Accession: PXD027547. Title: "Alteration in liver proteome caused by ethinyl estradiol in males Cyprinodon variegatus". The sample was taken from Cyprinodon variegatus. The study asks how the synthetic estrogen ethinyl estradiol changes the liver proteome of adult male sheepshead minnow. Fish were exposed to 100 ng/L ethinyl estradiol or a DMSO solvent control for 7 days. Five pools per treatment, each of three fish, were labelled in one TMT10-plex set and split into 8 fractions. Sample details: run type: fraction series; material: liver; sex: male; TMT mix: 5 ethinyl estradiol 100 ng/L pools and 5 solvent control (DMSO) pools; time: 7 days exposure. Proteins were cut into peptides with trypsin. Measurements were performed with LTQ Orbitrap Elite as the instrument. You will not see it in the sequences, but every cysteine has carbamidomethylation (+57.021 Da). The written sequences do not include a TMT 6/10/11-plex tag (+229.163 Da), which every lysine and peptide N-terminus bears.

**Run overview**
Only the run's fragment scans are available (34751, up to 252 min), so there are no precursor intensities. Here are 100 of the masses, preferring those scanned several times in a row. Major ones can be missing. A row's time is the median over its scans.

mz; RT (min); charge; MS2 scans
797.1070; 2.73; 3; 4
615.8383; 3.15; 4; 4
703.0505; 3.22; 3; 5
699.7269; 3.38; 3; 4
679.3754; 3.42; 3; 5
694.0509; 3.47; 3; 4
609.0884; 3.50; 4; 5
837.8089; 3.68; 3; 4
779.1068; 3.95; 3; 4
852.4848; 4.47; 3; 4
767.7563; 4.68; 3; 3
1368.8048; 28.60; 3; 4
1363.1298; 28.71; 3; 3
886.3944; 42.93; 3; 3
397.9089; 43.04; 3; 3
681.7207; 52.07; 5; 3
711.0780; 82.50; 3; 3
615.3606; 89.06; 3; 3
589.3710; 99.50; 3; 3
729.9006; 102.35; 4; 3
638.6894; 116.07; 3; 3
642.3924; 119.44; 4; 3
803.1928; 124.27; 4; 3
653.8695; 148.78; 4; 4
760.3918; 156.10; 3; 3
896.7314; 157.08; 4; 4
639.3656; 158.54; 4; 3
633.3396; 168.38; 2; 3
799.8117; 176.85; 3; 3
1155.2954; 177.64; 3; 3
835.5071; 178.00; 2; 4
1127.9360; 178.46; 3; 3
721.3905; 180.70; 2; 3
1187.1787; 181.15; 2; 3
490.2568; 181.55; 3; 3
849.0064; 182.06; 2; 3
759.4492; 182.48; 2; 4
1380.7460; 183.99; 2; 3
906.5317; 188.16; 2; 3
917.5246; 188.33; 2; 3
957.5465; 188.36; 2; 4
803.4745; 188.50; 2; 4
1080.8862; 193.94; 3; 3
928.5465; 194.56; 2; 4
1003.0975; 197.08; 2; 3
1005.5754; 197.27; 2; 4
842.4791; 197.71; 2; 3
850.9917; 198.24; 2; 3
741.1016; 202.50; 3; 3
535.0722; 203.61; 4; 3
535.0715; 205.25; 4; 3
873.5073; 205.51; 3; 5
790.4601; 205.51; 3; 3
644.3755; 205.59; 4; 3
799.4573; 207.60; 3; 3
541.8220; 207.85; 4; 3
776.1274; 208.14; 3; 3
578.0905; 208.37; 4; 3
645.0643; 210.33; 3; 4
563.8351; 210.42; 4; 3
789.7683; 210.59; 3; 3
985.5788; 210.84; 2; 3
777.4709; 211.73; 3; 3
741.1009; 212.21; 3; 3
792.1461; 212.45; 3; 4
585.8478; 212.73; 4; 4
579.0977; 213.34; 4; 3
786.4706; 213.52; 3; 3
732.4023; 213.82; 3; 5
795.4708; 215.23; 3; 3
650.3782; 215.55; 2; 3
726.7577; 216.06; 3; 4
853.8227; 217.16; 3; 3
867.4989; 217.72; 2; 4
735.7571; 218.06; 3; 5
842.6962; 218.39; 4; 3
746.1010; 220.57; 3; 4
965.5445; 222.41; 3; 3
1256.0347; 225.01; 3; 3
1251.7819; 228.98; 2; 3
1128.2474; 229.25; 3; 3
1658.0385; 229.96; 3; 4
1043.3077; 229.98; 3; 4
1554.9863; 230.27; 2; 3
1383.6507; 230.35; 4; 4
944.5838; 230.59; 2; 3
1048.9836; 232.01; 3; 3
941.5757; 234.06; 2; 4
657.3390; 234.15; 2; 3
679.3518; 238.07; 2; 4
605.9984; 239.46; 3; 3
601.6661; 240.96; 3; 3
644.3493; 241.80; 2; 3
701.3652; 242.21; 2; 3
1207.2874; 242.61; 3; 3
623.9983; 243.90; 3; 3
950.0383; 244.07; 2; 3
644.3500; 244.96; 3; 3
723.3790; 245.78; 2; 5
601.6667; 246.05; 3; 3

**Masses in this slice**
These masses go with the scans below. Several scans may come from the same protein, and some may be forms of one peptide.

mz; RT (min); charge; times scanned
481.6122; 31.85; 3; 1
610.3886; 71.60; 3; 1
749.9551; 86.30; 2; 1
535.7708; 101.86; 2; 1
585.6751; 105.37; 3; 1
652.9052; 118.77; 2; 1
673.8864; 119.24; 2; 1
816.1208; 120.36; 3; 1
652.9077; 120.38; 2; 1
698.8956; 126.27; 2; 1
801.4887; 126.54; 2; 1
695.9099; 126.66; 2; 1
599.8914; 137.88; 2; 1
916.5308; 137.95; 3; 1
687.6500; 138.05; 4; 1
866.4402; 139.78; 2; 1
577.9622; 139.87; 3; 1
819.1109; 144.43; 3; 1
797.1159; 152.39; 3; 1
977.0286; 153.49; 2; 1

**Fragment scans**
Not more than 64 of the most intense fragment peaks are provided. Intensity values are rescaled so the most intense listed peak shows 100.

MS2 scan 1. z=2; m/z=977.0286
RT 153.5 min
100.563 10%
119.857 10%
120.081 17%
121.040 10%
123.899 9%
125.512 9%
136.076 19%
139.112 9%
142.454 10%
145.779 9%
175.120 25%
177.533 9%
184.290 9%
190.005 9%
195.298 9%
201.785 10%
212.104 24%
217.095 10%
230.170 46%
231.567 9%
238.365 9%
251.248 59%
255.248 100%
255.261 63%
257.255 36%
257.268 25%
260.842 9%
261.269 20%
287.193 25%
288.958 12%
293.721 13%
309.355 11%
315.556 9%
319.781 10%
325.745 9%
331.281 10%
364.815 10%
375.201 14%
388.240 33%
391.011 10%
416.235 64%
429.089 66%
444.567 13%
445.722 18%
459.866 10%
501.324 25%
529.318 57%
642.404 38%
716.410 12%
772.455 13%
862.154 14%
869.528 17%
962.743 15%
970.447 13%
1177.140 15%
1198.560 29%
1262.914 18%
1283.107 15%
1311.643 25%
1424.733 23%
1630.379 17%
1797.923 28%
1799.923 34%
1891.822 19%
Fragment assignments: 120.081 is imm F, 136.076 is imm Y, 175.120 is y1, 212.104 is internal GGP, 230.170 is whole tag, 287.193 is b1, 388.240 is a2, 416.235 is b2, 501.324 is a3, 529.318 is b3, 642.404 is b4, 869.528 is b7, 970.447 is y8-NH3, 1198.560 is y11, 1311.643 is y12, 1424.733 is y13
Interpretation: GEILIGGPNVTMGYFR [probable, 90%]
Source protein: long-chain-fatty-acid--CoA ligase (A0A3Q2DG37)

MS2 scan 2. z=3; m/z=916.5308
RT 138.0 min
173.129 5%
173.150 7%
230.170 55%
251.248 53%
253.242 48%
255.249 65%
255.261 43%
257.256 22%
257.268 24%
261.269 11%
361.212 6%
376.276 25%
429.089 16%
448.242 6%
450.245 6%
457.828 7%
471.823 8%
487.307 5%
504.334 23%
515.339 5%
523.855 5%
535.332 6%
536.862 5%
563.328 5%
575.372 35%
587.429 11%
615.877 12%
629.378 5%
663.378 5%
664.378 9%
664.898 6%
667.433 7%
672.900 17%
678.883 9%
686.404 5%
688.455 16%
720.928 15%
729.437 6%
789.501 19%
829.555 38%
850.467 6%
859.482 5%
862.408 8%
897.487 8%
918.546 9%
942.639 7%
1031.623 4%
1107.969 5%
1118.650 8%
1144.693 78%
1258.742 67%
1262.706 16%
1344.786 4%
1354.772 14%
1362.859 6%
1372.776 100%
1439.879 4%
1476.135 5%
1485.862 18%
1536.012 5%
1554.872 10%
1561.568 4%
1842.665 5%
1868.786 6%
Fragment assignments: 230.170 is whole tag, 376.276 is y1, 471.823 is b4^2, 487.307 is y2-NH3, 504.334 is y2, 515.339 is b5^2, 575.372 is y3, 587.429 is b1, 688.455 is y4, 789.501 is y5, 829.555 is b3, 850.467 is b12-NH3^2, 918.546 is y6, 942.639 is b4, 1031.623 is y7, 1118.650 is y8, 1144.693 is b6, 1258.742 is b7, 1262.706 is y10, 1344.786 is a8, 1354.772 is b8-H2O, 1372.776 is b8, 1485.862 is b9
Interpretation: KLELSDNNLSGSLETLAQK [confident, 99%]
Source protein: Acidic leucine-rich nuclear phosphoprotein 32 family member (A0A3Q2DMZ2)

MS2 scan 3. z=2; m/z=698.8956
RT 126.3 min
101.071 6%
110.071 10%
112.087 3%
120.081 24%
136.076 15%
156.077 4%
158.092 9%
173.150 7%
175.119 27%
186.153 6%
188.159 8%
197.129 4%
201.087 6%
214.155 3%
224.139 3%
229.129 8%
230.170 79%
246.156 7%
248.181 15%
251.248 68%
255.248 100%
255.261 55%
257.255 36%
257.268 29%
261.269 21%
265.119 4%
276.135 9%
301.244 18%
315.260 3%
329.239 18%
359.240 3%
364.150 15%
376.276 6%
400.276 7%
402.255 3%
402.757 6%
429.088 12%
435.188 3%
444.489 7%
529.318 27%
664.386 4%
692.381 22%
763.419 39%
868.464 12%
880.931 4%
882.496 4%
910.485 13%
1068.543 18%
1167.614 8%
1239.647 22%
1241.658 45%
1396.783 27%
Fragment assignments: 101.071 is imm Q, 112.087 is imm R-NH3, 120.081 is imm F, 136.076 is imm Y, 158.092 is y1-NH3, 175.119 is y1, 229.129 is y2-NH3, 230.170 is whole tag, 246.156 is y2, 301.244 is a1, 329.239 is b1, 359.240 is y3, 364.150 is internal AEY, 400.276 is b2, 435.188 is internal AEYA, 529.318 is b3, 664.386 is a4, 692.381 is b4, 763.419 is b5, 868.464 is y7, 882.496 is a6, 910.485 is b6, 1068.543 is y9, 1396.783 is precursor
Interpretation: VAEYAFQLAR [confident, 99%]
Source protein: Isocitrate dehydrogenase [NAD] subunit, mitochondrial (A0A3Q2DIU5)

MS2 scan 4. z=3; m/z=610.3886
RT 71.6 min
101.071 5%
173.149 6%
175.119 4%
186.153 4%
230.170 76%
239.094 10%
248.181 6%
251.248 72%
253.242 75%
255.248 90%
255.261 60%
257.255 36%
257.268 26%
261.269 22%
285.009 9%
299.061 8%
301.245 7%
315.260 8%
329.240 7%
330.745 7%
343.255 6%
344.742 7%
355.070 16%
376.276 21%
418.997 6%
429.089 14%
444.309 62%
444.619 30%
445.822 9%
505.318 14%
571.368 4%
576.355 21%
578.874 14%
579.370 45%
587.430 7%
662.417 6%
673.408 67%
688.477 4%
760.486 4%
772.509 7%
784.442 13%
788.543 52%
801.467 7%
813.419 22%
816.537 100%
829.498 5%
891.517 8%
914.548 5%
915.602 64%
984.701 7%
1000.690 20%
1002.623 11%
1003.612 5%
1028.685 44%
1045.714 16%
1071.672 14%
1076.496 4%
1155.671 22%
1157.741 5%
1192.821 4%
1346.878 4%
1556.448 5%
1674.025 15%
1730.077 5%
Fragment assignments: 101.071 is imm Q, 230.170 is whole tag, 344.742 is b2^2, 376.276 is y1, 505.318 is y2, 576.355 is y3, 578.874 is b6^2, 587.430 is b1, 673.408 is y4, 688.477 is b2, 784.442 is y5-NH3, 788.543 is a3, 801.467 is y5, 816.537 is b3, 914.548 is y6, 915.602 is b4, 1000.690 is a5, 1028.685 is b5
Interpretation: KTQVLQPAEK [confident, 99%]
Source protein: AFG3-like AAA ATPase 1 (A0A3Q2EE21)

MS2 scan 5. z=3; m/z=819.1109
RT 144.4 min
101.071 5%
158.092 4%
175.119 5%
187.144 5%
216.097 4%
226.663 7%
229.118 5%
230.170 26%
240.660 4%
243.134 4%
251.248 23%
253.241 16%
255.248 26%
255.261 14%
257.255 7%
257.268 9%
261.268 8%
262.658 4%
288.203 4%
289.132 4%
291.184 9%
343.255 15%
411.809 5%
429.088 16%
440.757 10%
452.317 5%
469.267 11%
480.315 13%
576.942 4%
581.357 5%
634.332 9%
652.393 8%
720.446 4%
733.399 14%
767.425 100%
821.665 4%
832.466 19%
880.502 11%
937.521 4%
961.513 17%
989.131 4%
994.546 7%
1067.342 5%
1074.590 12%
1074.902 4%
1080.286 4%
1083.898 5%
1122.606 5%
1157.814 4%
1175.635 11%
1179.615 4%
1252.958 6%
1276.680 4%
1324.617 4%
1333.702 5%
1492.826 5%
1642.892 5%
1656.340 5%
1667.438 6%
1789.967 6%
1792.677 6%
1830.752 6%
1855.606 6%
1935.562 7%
Fragment assignments: 101.071 is imm Q, 158.092 is y1-NH3, 175.119 is y1, 216.097 is internal QS, 229.118 is internal DL, 230.170 is whole tag, 240.660 is b2^2, 243.134 is internal LE, 289.132 is y2-NH3, 291.184 is b3^2, 343.255 is b1, 440.757 is b6^2, 452.317 is a2, 469.267 is b7^2, 480.315 is b2, 581.357 is b3, 634.332 is y5, 652.393 is b4, 733.399 is y6, 767.425 is b5, 832.466 is y7, 880.502 is b6, 937.521 is b7, 961.513 is y8, 994.546 is b8, 1074.590 is y9, 1122.606 is b9, 1175.635 is y10, 1179.615 is b10, 1276.680 is y11, 1333.702 is y12
Interpretation: LHTADLGGQGTTLEVVQSIMR [confident, 99%]
Source protein: Isocitrate dehydrogenase [NAD] subunit, mitochondrial (A0A3Q2DIU5)

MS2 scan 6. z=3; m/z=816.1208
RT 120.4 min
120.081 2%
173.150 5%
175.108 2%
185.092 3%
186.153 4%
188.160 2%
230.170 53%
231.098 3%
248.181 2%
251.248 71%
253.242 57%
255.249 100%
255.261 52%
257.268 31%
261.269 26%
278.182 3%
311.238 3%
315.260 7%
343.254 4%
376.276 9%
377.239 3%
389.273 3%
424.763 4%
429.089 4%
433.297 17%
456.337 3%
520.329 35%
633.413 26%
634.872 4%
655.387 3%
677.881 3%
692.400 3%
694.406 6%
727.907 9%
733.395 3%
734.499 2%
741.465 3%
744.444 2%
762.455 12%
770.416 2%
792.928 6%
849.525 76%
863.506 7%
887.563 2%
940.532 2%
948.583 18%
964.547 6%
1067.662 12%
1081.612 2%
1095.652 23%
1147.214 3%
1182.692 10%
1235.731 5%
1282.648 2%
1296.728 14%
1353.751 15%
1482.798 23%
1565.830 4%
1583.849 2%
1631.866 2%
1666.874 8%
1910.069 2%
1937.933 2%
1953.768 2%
Fragment assignments: 120.081 is imm F, 230.170 is whole tag, 376.276 is y1, 377.239 is b1, 433.297 is y2, 520.329 is y3, 633.413 is y4, 733.395 is b9-NH3^2, 734.499 is b2, 744.444 is y5-H2O, 762.455 is y5, 849.525 is b3, 863.506 is y6, 948.583 is b4, 964.547 is y7, 1067.662 is a5, 1095.652 is b5, 1182.692 is b6, 1296.728 is b7, 1353.751 is b8, 1482.798 is b9, 1565.830 is b10-H2O, 1583.849 is b10, 1666.874 is b11-H2O
Interpretation: FKDVFSNGETTELSGK [confident, 99%]
Source protein: Dehydrogenase/reductase (SDR family) member 1 (A0A3Q2CI36)

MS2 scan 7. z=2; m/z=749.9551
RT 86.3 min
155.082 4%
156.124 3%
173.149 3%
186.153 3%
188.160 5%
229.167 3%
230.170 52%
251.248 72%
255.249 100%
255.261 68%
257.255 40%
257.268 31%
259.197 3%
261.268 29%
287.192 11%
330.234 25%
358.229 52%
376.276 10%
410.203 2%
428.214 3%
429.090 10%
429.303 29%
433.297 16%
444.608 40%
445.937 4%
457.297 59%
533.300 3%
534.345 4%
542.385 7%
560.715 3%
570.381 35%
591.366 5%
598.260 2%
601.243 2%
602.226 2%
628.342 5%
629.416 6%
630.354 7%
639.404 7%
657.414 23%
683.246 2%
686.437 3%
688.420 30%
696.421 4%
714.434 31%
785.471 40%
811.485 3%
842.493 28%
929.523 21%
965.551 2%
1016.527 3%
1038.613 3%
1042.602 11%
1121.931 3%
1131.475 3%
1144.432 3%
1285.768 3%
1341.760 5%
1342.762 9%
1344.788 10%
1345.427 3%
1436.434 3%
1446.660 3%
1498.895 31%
Fragment assignments: 155.082 is internal GP, 230.170 is whole tag, 259.197 is a1, 287.192 is b1, 330.234 is a2, 358.229 is b2, 376.276 is y1, 410.203 is internal PPGTG, 429.303 is a3, 433.297 is y2, 457.297 is b3, 534.345 is y3, 542.385 is a4, 570.381 is b4, 591.366 is y4, 629.416 is a5, 639.404 is b5-H2O, 657.414 is b5, 686.437 is a6, 688.420 is y5, 696.421 is b6-H2O, 714.434 is b6, 785.471 is y6, 811.485 is b7, 842.493 is y7, 929.523 is y8, 1042.602 is y9, 1498.895 is precursor
Interpretation: GAVLSGPPGTGK [confident, 99%]
Source protein: AFG3-like AAA ATPase 1 (A0A3Q2EE21)

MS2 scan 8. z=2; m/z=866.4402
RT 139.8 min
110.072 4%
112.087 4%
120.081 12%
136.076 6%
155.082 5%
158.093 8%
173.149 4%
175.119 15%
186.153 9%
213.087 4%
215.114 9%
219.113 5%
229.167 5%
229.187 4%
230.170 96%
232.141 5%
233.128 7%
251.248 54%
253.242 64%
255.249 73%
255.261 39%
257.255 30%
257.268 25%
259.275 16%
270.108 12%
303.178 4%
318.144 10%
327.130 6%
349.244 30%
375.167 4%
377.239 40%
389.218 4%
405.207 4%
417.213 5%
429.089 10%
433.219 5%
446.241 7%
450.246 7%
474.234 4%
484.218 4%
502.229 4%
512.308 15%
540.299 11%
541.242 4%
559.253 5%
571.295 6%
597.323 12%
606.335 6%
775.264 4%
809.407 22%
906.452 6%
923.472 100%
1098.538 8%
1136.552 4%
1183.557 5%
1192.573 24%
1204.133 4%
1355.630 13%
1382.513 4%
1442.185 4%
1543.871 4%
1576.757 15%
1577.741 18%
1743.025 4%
Fragment assignments: 112.087 is imm R-NH3, 120.081 is imm F, 136.076 is imm Y, 158.093 is y1-NH3, 175.119 is y1, 215.114 is y2-NH3, 230.170 is whole tag, 232.141 is y2, 270.108 is internal GPD, 303.178 is y3, 318.144 is internal YGP, 327.130 is internal GPDG, 349.244 is a1, 375.167 is internal GPYG, 377.239 is b1, 417.213 is internal PYGV, 433.219 is y4-NH3, 450.246 is y4, 512.308 is a2, 540.299 is b2, 597.323 is b3, 606.335 is y6, 809.407 is b5, 906.452 is y9-NH3, 923.472 is y9, 1183.557 is b9, 1192.573 is y12, 1355.630 is y13
Interpretation: FYGPDGPYGVFAGR [confident, 99%]
Source protein: Membrane-associated progesterone receptor component 1 (A0A3Q2DRX0)

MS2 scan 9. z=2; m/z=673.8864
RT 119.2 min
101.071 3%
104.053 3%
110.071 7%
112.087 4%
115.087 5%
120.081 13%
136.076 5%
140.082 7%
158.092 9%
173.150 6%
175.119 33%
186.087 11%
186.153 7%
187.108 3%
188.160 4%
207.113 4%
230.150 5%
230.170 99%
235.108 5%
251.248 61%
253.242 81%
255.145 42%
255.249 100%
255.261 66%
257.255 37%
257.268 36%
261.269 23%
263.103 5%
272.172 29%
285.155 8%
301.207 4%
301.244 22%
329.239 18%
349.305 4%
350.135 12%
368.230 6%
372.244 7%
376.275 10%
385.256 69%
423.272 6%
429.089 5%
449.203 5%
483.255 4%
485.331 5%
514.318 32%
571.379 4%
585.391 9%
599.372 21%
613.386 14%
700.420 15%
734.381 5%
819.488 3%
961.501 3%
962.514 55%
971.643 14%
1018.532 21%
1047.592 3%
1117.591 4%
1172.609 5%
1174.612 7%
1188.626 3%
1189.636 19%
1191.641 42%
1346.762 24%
Fragment assignments: 101.071 is imm Q, 112.087 is imm R-NH3, 120.081 is imm F, 158.092 is y1-NH3, 175.119 is y1, 230.170 is whole tag, 255.145 is y2-NH3, 272.172 is y2, 285.155 is internal GQV, 301.244 is a1, 329.239 is b1, 350.135 is internal SFD, 368.230 is y3-NH3, 385.256 is y3, 449.203 is internal VSFD, 483.255 is y4-NH3, 514.318 is b3, 585.391 is a4, 613.386 is b4, 700.420 is b5, 734.381 is y6, 962.514 is b7, 1018.532 is y9, 1346.762 is precursor
Interpretation: VGQVSFDLPR [confident, 99%]
Source protein: AFG3-like AAA ATPase 1 (A0A3Q2EE21)

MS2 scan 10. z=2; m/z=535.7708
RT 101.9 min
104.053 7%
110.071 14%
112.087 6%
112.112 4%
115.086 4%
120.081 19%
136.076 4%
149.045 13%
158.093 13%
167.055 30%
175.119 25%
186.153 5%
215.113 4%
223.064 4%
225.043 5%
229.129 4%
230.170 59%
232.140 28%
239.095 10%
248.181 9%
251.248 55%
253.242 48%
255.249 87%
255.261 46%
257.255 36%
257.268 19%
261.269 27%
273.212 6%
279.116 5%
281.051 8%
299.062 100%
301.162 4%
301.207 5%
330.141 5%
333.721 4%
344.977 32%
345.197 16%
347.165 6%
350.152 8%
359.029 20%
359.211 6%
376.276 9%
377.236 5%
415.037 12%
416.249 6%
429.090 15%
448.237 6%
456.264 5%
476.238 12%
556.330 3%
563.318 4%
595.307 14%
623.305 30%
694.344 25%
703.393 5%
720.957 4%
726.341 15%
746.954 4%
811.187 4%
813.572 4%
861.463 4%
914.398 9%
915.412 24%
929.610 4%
Fragment assignments: 104.053 is imm M, 112.087 is imm R-NH3, 120.081 is imm F, 158.093 is y1-NH3, 175.119 is y1, 229.129 is y2-NH3, 230.170 is whole tag, 345.197 is b1, 448.237 is y4, 476.238 is b2, 595.307 is y5, 623.305 is b3, 694.344 is b4, 726.341 is y6
Interpretation: DMFAMAR [probable, 95%]
Source protein: AFG3-like AAA ATPase 1 (A0A3Q2EE21)

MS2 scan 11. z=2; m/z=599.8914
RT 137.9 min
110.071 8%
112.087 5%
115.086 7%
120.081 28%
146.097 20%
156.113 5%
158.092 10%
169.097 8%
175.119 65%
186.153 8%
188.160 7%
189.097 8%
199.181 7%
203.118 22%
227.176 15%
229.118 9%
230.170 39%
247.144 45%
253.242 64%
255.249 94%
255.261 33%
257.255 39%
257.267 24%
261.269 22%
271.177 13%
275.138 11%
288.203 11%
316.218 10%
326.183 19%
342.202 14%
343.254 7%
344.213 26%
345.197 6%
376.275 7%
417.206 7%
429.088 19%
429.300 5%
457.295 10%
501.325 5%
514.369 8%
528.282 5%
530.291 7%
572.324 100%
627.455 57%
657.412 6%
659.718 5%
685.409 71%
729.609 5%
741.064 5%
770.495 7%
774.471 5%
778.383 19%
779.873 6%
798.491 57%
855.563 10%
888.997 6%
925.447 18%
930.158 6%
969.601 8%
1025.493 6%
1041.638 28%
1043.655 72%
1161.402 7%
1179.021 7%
Fragment assignments: 112.087 is imm R-NH3, 158.092 is y1-NH3, 175.119 is y1, 230.170 is whole tag, 271.177 is y2-NH3, 288.203 is y2, 316.218 is a1, 342.202 is internal IDI, 344.213 is b1, 429.300 is a2, 457.295 is b2, 514.369 is y4, 572.324 is b3, 627.455 is y5, 657.412 is a4, 685.409 is b4, 770.495 is a5, 798.491 is b5, 855.563 is y7
Interpretation: NIDILIIR [confident, 99%]
Source protein: Isocitrate dehydrogenase [NAD] subunit, mitochondrial (A0A3Q2DIU5)

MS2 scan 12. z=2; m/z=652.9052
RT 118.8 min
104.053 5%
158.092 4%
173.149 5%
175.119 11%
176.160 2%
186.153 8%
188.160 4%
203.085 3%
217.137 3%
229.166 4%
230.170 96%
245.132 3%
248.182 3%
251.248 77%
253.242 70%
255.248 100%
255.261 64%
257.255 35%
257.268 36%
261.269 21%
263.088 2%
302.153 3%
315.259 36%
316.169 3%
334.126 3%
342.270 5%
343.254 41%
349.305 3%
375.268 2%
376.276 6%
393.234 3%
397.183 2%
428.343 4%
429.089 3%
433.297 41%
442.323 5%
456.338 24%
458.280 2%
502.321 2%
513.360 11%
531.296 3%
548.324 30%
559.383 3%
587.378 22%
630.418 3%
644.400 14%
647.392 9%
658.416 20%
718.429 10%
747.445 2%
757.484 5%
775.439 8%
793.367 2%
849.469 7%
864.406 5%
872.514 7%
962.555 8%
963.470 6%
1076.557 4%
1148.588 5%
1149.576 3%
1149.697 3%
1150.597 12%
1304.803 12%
Fragment assignments: 104.053 is imm M, 230.170 is whole tag, 302.153 is internal MAV, 315.259 is a1, 316.169 is internal LMA, 343.254 is b1, 376.276 is y1, 428.343 is a2, 433.297 is y2, 456.338 is b2, 531.296 is y3-NH3, 548.324 is y3, 559.383 is a3, 587.378 is b3, 630.418 is a4, 647.392 is y4, 658.416 is b4, 718.429 is y5, 757.484 is b5, 849.469 is y6, 872.514 is b6, 962.555 is y7, 1304.803 is precursor
Interpretation: ILMAVN[+0.9840]GK [confident, 99%]
Source protein: Membrane-associated progesterone receptor component 1 (A0A3Q2DRX0)

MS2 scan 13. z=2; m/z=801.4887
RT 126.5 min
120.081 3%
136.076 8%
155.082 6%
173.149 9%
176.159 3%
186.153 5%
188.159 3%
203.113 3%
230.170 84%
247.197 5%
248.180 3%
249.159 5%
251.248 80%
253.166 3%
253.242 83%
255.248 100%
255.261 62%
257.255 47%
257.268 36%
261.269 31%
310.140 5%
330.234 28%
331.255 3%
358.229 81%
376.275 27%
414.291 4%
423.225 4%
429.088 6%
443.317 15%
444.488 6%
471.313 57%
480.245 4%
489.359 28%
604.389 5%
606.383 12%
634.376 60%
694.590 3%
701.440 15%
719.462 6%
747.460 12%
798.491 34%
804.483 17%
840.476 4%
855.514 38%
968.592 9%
Fragment assignments: 136.076 is imm Y, 155.082 is internal GP, 230.170 is whole tag, 310.140 is internal PPD, 330.234 is a1, 358.229 is b1, 376.275 is y1, 423.225 is internal PPDI, 443.317 is a2, 471.313 is b2, 489.359 is y2, 604.389 is y3, 606.383 is a3, 634.376 is b3, 701.440 is y4, 719.462 is a4, 747.460 is b4, 798.491 is y5, 804.483 is b5, 855.514 is y6, 968.592 is y7
Interpretation: QIYIGPPDIK [confident, 99%]
Source protein: AFG3-like AAA ATPase 1 (A0A3Q2EE21)

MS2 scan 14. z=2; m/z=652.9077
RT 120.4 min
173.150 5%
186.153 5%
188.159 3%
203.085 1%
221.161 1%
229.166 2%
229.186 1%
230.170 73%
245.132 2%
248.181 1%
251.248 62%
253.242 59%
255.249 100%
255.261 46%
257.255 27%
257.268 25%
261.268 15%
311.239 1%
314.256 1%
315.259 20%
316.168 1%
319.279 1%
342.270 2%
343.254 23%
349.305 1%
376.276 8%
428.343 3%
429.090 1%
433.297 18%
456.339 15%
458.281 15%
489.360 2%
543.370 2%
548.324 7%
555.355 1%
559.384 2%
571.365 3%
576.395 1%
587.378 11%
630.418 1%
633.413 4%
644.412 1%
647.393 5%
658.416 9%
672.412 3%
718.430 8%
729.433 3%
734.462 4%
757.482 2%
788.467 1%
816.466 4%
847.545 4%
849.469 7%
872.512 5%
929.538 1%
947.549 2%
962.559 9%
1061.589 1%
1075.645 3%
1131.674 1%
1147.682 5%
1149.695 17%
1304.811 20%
Same precursor as scan 12, but 2 min later. Shared peaks include that scan's b6, y1, y2, y3, y4, y5, y6 and y7.
Fragment assignments: 230.170 is whole tag, 315.259 is a1, 316.168 is internal LMA, 343.254 is b1, 376.276 is y1, 428.343 is a2, 433.297 is y2, 456.339 is b2, 548.324 is y3, 559.384 is a3, 587.378 is b3, 630.418 is a4, 647.393 is y4, 658.416 is b4, 718.430 is y5, 757.482 is b5, 849.469 is y6, 872.512 is b6, 929.538 is b7, 962.559 is y7
Interpretation: ILMAVN[+0.9840]GK [confident, 99%]
Source protein: Membrane-associated progesterone receptor component 1 (A0A3Q2DRX0)

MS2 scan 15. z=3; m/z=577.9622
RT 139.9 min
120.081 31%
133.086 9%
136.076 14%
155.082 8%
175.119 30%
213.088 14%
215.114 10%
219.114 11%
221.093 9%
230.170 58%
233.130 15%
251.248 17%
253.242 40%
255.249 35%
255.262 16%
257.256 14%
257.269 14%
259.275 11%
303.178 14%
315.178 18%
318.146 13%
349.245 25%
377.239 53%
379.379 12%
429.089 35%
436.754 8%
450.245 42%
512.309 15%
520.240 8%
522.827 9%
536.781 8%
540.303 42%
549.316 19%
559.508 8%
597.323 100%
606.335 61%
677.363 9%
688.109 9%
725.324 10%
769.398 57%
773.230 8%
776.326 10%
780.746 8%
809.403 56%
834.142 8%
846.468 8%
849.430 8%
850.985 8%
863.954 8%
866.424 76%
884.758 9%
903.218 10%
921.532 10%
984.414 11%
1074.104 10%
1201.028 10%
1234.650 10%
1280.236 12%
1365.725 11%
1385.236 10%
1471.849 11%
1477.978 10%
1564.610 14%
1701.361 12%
The same neutral mass as scan 8, at another charge and at about the same time. The peaks in common include scan 8's b1, b2, b3, b5, y1, y3, y4 and y6.
Fragment assignments: 120.081 is imm F, 136.076 is imm Y, 155.082 is internal GP, 175.119 is y1, 213.088 is internal PD, 215.114 is y2-NH3, 219.114 is internal FA, 221.093 is internal YG, 230.170 is whole tag, 303.178 is y3, 318.146 is internal YGP, 349.245 is a1, 377.239 is b1, 450.245 is y4, 512.309 is a2, 540.303 is b2, 549.316 is y5, 597.323 is b3, 606.335 is y6, 769.398 is y7, 809.403 is b5, 849.430 is y8-NH3, 866.424 is b6
Interpretation: FYGPDGPYGVFAGR [confident, 99%]
Source protein: Membrane-associated progesterone receptor component 1 (A0A3Q2DRX0)

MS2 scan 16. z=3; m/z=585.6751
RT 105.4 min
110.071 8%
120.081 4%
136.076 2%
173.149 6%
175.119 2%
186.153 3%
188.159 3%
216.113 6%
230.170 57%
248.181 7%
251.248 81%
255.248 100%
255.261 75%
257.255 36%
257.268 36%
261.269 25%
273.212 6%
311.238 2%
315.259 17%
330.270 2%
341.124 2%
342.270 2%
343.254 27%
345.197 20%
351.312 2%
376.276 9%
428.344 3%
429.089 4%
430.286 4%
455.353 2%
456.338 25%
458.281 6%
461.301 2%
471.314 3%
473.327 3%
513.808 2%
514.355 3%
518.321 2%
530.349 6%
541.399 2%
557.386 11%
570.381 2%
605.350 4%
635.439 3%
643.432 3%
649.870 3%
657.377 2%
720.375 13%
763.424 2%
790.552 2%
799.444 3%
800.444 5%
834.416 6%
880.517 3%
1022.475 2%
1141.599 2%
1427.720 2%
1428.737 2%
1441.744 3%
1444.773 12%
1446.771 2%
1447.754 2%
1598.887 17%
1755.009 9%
Fragment assignments: 120.081 is imm F, 230.170 is whole tag, 345.197 is b1, 376.276 is y1, 430.286 is a2, 458.281 is b2, 461.301 is y4^2, 518.321 is y5^2, 605.350 is b3, 720.375 is b4, 790.552 is y3, 834.416 is b5, 1022.475 is b7, 1755.009 is precursor
Interpretation: DIFDNMGKK [probable, 90%]
Source protein: Dehydrogenase/reductase (SDR family) member 1 (A0A3Q2CI36)

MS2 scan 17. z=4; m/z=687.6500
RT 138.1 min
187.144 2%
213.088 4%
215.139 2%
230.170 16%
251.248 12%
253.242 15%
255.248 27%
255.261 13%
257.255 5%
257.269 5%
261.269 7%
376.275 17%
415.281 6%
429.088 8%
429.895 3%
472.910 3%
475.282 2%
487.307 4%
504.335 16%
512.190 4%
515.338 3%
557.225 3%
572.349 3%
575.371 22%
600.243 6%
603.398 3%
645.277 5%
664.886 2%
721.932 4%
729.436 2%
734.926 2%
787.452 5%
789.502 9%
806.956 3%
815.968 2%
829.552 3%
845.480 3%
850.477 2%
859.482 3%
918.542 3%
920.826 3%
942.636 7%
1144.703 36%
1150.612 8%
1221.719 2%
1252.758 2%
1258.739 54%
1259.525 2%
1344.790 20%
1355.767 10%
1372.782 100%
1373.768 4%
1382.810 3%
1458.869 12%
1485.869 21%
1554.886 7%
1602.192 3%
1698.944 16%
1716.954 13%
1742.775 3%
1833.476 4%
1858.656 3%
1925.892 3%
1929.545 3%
The same neutral mass as scan 2, in a different charge state and at about the same time. Recurring here: scan 2's b7, b8, b9, y1, y2, y3, y5 and y6.
Fragment assignments: 187.144 is internal TL-CO, 215.139 is internal TL, 230.170 is whole tag, 376.275 is y1, 415.281 is b3^2, 487.307 is y2-NH3, 504.335 is y2, 515.338 is b5^2, 575.371 is y3, 734.926 is b9-NH3^2, 789.502 is y5, 806.956 is b11-NH3^2, 829.552 is b3, 918.542 is y6, 942.636 is b4, 1144.703 is b6, 1258.739 is b7, 1344.790 is a8, 1355.767 is b8-NH3, 1372.782 is b8, 1485.869 is b9, 1554.886 is b10-H2O, 1698.944 is b12-H2O, 1716.954 is b12
Interpretation: KLELSDNNLSGSLETLAQK [confident, 99%]
Source protein: Acidic leucine-rich nuclear phosphoprotein 32 family member (A0A3Q2DMZ2)

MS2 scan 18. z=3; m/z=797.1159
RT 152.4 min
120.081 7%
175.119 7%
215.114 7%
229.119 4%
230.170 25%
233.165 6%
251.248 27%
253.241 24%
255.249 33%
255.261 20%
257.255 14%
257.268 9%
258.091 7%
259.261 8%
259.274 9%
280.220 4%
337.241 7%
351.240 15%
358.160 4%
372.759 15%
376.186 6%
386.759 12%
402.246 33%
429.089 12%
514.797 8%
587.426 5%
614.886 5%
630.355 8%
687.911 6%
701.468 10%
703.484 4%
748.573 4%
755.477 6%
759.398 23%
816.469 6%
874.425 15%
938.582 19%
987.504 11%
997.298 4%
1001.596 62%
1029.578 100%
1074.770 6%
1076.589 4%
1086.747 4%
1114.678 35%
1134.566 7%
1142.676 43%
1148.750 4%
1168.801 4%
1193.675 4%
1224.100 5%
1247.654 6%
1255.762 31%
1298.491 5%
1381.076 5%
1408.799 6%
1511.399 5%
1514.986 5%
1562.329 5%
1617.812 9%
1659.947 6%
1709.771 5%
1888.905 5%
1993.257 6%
Fragment assignments: 120.081 is imm F, 175.119 is y1, 215.114 is y2-NH3, 229.119 is internal ID, 230.170 is whole tag, 258.091 is internal PC, 351.240 is b2^2, 358.160 is internal IDE, 376.186 is internal FID, 386.759 is b3^2, 402.246 is y4, 587.426 is b1, 630.355 is y6, 701.468 is b2, 755.477 is b3-NH3, 759.398 is y7, 874.425 is y8, 987.504 is y9, 1001.596 is a5, 1029.578 is b5, 1114.678 is a6, 1134.566 is y10, 1142.676 is b6, 1247.654 is y11, 1255.762 is b7, 1617.812 is y14
Interpretation: KNAPCILFIDEIDAVGR [confident, 99%]
Source protein: AFG3-like AAA ATPase 1 (A0A3Q2EE21)

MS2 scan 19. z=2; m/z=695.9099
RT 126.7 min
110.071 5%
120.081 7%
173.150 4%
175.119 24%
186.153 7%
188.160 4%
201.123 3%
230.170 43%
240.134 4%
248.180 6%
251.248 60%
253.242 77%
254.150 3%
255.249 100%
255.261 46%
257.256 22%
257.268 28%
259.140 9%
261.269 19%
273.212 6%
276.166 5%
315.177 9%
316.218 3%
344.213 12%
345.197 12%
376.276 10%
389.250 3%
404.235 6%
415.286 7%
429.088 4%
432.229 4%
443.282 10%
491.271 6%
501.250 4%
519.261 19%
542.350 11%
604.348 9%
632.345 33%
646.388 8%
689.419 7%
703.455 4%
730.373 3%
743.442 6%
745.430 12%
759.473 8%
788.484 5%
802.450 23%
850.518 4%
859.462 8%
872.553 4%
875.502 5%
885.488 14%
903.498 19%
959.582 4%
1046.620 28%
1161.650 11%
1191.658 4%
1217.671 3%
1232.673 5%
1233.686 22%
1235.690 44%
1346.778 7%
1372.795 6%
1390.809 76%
Fragment assignments: 175.119 is y1, 230.170 is whole tag, 259.140 is y2-NH3, 276.166 is y2, 345.197 is b1, 389.250 is y3, 404.235 is a2, 432.229 is b2, 491.271 is a3, 501.250 is b3-H2O, 519.261 is b3, 604.348 is a4, 632.345 is b4, 646.388 is y6, 745.430 is b5, 759.473 is y7, 802.450 is b6, 872.553 is y8, 875.502 is a7, 885.488 is b7-H2O, 903.498 is b7, 959.582 is y9, 1046.620 is y10, 1390.809 is precursor
Interpretation: DSSILGTVLTR [confident, 99%]
Source protein: Mesoderm specific transcript (A0A3Q2CPY6)
Apparently also in the isolation window: NVVFVIDK (2+, m/z 696.44): 376.276 is y1, 443.282 is b2, 542.350 is b3, 689.419 is b4, 703.455 is y4, 788.484 is b5, 850.518 is y5

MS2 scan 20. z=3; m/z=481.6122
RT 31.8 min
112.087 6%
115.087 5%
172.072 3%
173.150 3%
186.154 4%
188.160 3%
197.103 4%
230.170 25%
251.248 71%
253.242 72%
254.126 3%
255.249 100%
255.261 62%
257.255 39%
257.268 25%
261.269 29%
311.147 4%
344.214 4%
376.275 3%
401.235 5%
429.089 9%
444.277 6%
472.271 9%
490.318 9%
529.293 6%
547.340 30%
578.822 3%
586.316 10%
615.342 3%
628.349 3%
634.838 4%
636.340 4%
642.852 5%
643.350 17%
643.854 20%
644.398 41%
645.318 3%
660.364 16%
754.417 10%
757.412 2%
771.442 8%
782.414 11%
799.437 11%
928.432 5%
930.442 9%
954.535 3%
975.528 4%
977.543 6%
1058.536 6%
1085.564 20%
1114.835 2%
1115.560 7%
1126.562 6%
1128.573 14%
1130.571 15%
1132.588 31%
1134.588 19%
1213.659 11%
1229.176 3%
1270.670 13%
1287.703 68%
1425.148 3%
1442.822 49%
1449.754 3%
Fragment assignments: 112.087 is imm R-NH3, 230.170 is whole tag, 344.214 is b2, 376.275 is y1, 401.235 is b3, 444.277 is a4, 472.271 is b4, 490.318 is y3, 529.293 is b5, 547.340 is y4, 578.822 is y12^2, 586.316 is b6, 644.398 is y5, 771.442 is a8, 782.414 is b8-NH3, 799.437 is b8, 954.535 is y9-NH3, 1442.822 is precursor
Interpretation: GGGAGGGRPGGGK [probable, 90%]
Source protein: AFG3-like AAA ATPase 1 (A0A3Q2EE21)

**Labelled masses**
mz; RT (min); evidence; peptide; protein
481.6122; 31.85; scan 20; GGGAGGGRPGGGK; AFG3-like AAA ATPase 1 (A0A3Q2EE21)
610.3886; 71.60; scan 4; KTQVLQPAEK; AFG3-like AAA ATPase 1 (A0A3Q2EE21)
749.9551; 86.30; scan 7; GAVLSGPPGTGK; AFG3-like AAA ATPase 1 (A0A3Q2EE21)
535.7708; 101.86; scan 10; DMFAMAR; AFG3-like AAA ATPase 1 (A0A3Q2EE21)
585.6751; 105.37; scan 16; DIFDNMGKK; Dehydrogenase/reductase (SDR family) member 1 (A0A3Q2CI36)
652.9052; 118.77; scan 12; ILMAVN[+0.9840]GK; Membrane-associated progesterone receptor component 1 (A0A3Q2DRX0)
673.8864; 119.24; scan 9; VGQVSFDLPR; AFG3-like AAA ATPase 1 (A0A3Q2EE21)
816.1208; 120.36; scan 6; FKDVFSNGETTELSGK; Dehydrogenase/reductase (SDR family) member 1 (A0A3Q2CI36)
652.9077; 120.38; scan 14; ILMAVN[+0.9840]GK; Membrane-associated progesterone receptor component 1 (A0A3Q2DRX0)
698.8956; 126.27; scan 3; VAEYAFQLAR; Isocitrate dehydrogenase [NAD] subunit, mitochondrial (A0A3Q2DIU5)
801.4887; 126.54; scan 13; QIYIGPPDIK; AFG3-like AAA ATPase 1 (A0A3Q2EE21)
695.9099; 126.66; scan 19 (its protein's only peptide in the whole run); DSSILGTVLTR; Mesoderm specific transcript (A0A3Q2CPY6) (rests on one peptide)
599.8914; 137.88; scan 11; NIDILIIR; Isocitrate dehydrogenase [NAD] subunit, mitochondrial (A0A3Q2DIU5)
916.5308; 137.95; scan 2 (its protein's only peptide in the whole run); KLELSDNNLSGSLETLAQK; Acidic leucine-rich nuclear phosphoprotein 32 family member (A0A3Q2DMZ2) (rests on one peptide)
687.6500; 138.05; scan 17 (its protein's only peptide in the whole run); KLELSDNNLSGSLETLAQK; Acidic leucine-rich nuclear phosphoprotein 32 family member (A0A3Q2DMZ2) (rests on one peptide)
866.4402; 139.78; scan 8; FYGPDGPYGVFAGR; Membrane-associated progesterone receptor component 1 (A0A3Q2DRX0)
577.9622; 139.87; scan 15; FYGPDGPYGVFAGR; Membrane-associated progesterone receptor component 1 (A0A3Q2DRX0)
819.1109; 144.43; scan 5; LHTADLGGQGTTLEVVQSIMR; Isocitrate dehydrogenase [NAD] subunit, mitochondrial (A0A3Q2DIU5)
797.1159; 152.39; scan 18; KNAPCILFIDEIDAVGR; AFG3-like AAA ATPase 1 (A0A3Q2EE21)
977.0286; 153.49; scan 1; GEILIGGPNVTMGYFR; long-chain-fatty-acid--CoA ligase (A0A3Q2DG37)

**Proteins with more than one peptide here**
- Scans 3, 5 and 11: 3 peptides of Isocitrate dehydrogenase [NAD] subunit, mitochondrial (A0A3Q2DIU5). These scans cover residues 128-135, 168-177 and 326-346 of its 358 residues.
- Scans 4, 7, 9, 10, 13, 18 and 20: 7 peptides of AFG3-like AAA ATPase 1 (A0A3Q2EE21). These scans cover residues 69-81, 301-312, 349-372, 430-439, 517-526 and 628-637 of its 758 residues.
- Scans 6 and 16: 2 peptides of Dehydrogenase/reductase (SDR family) member 1 (A0A3Q2CI36). These scans cover residues 97-105 and 216-231 of its 296 residues.
- Scans 8, 12, 14 and 15: 2 peptides of Membrane-associated progesterone receptor component 1 (A0A3Q2DRX0). These scans cover residues 84-91 and 101-114 of its 187 residues.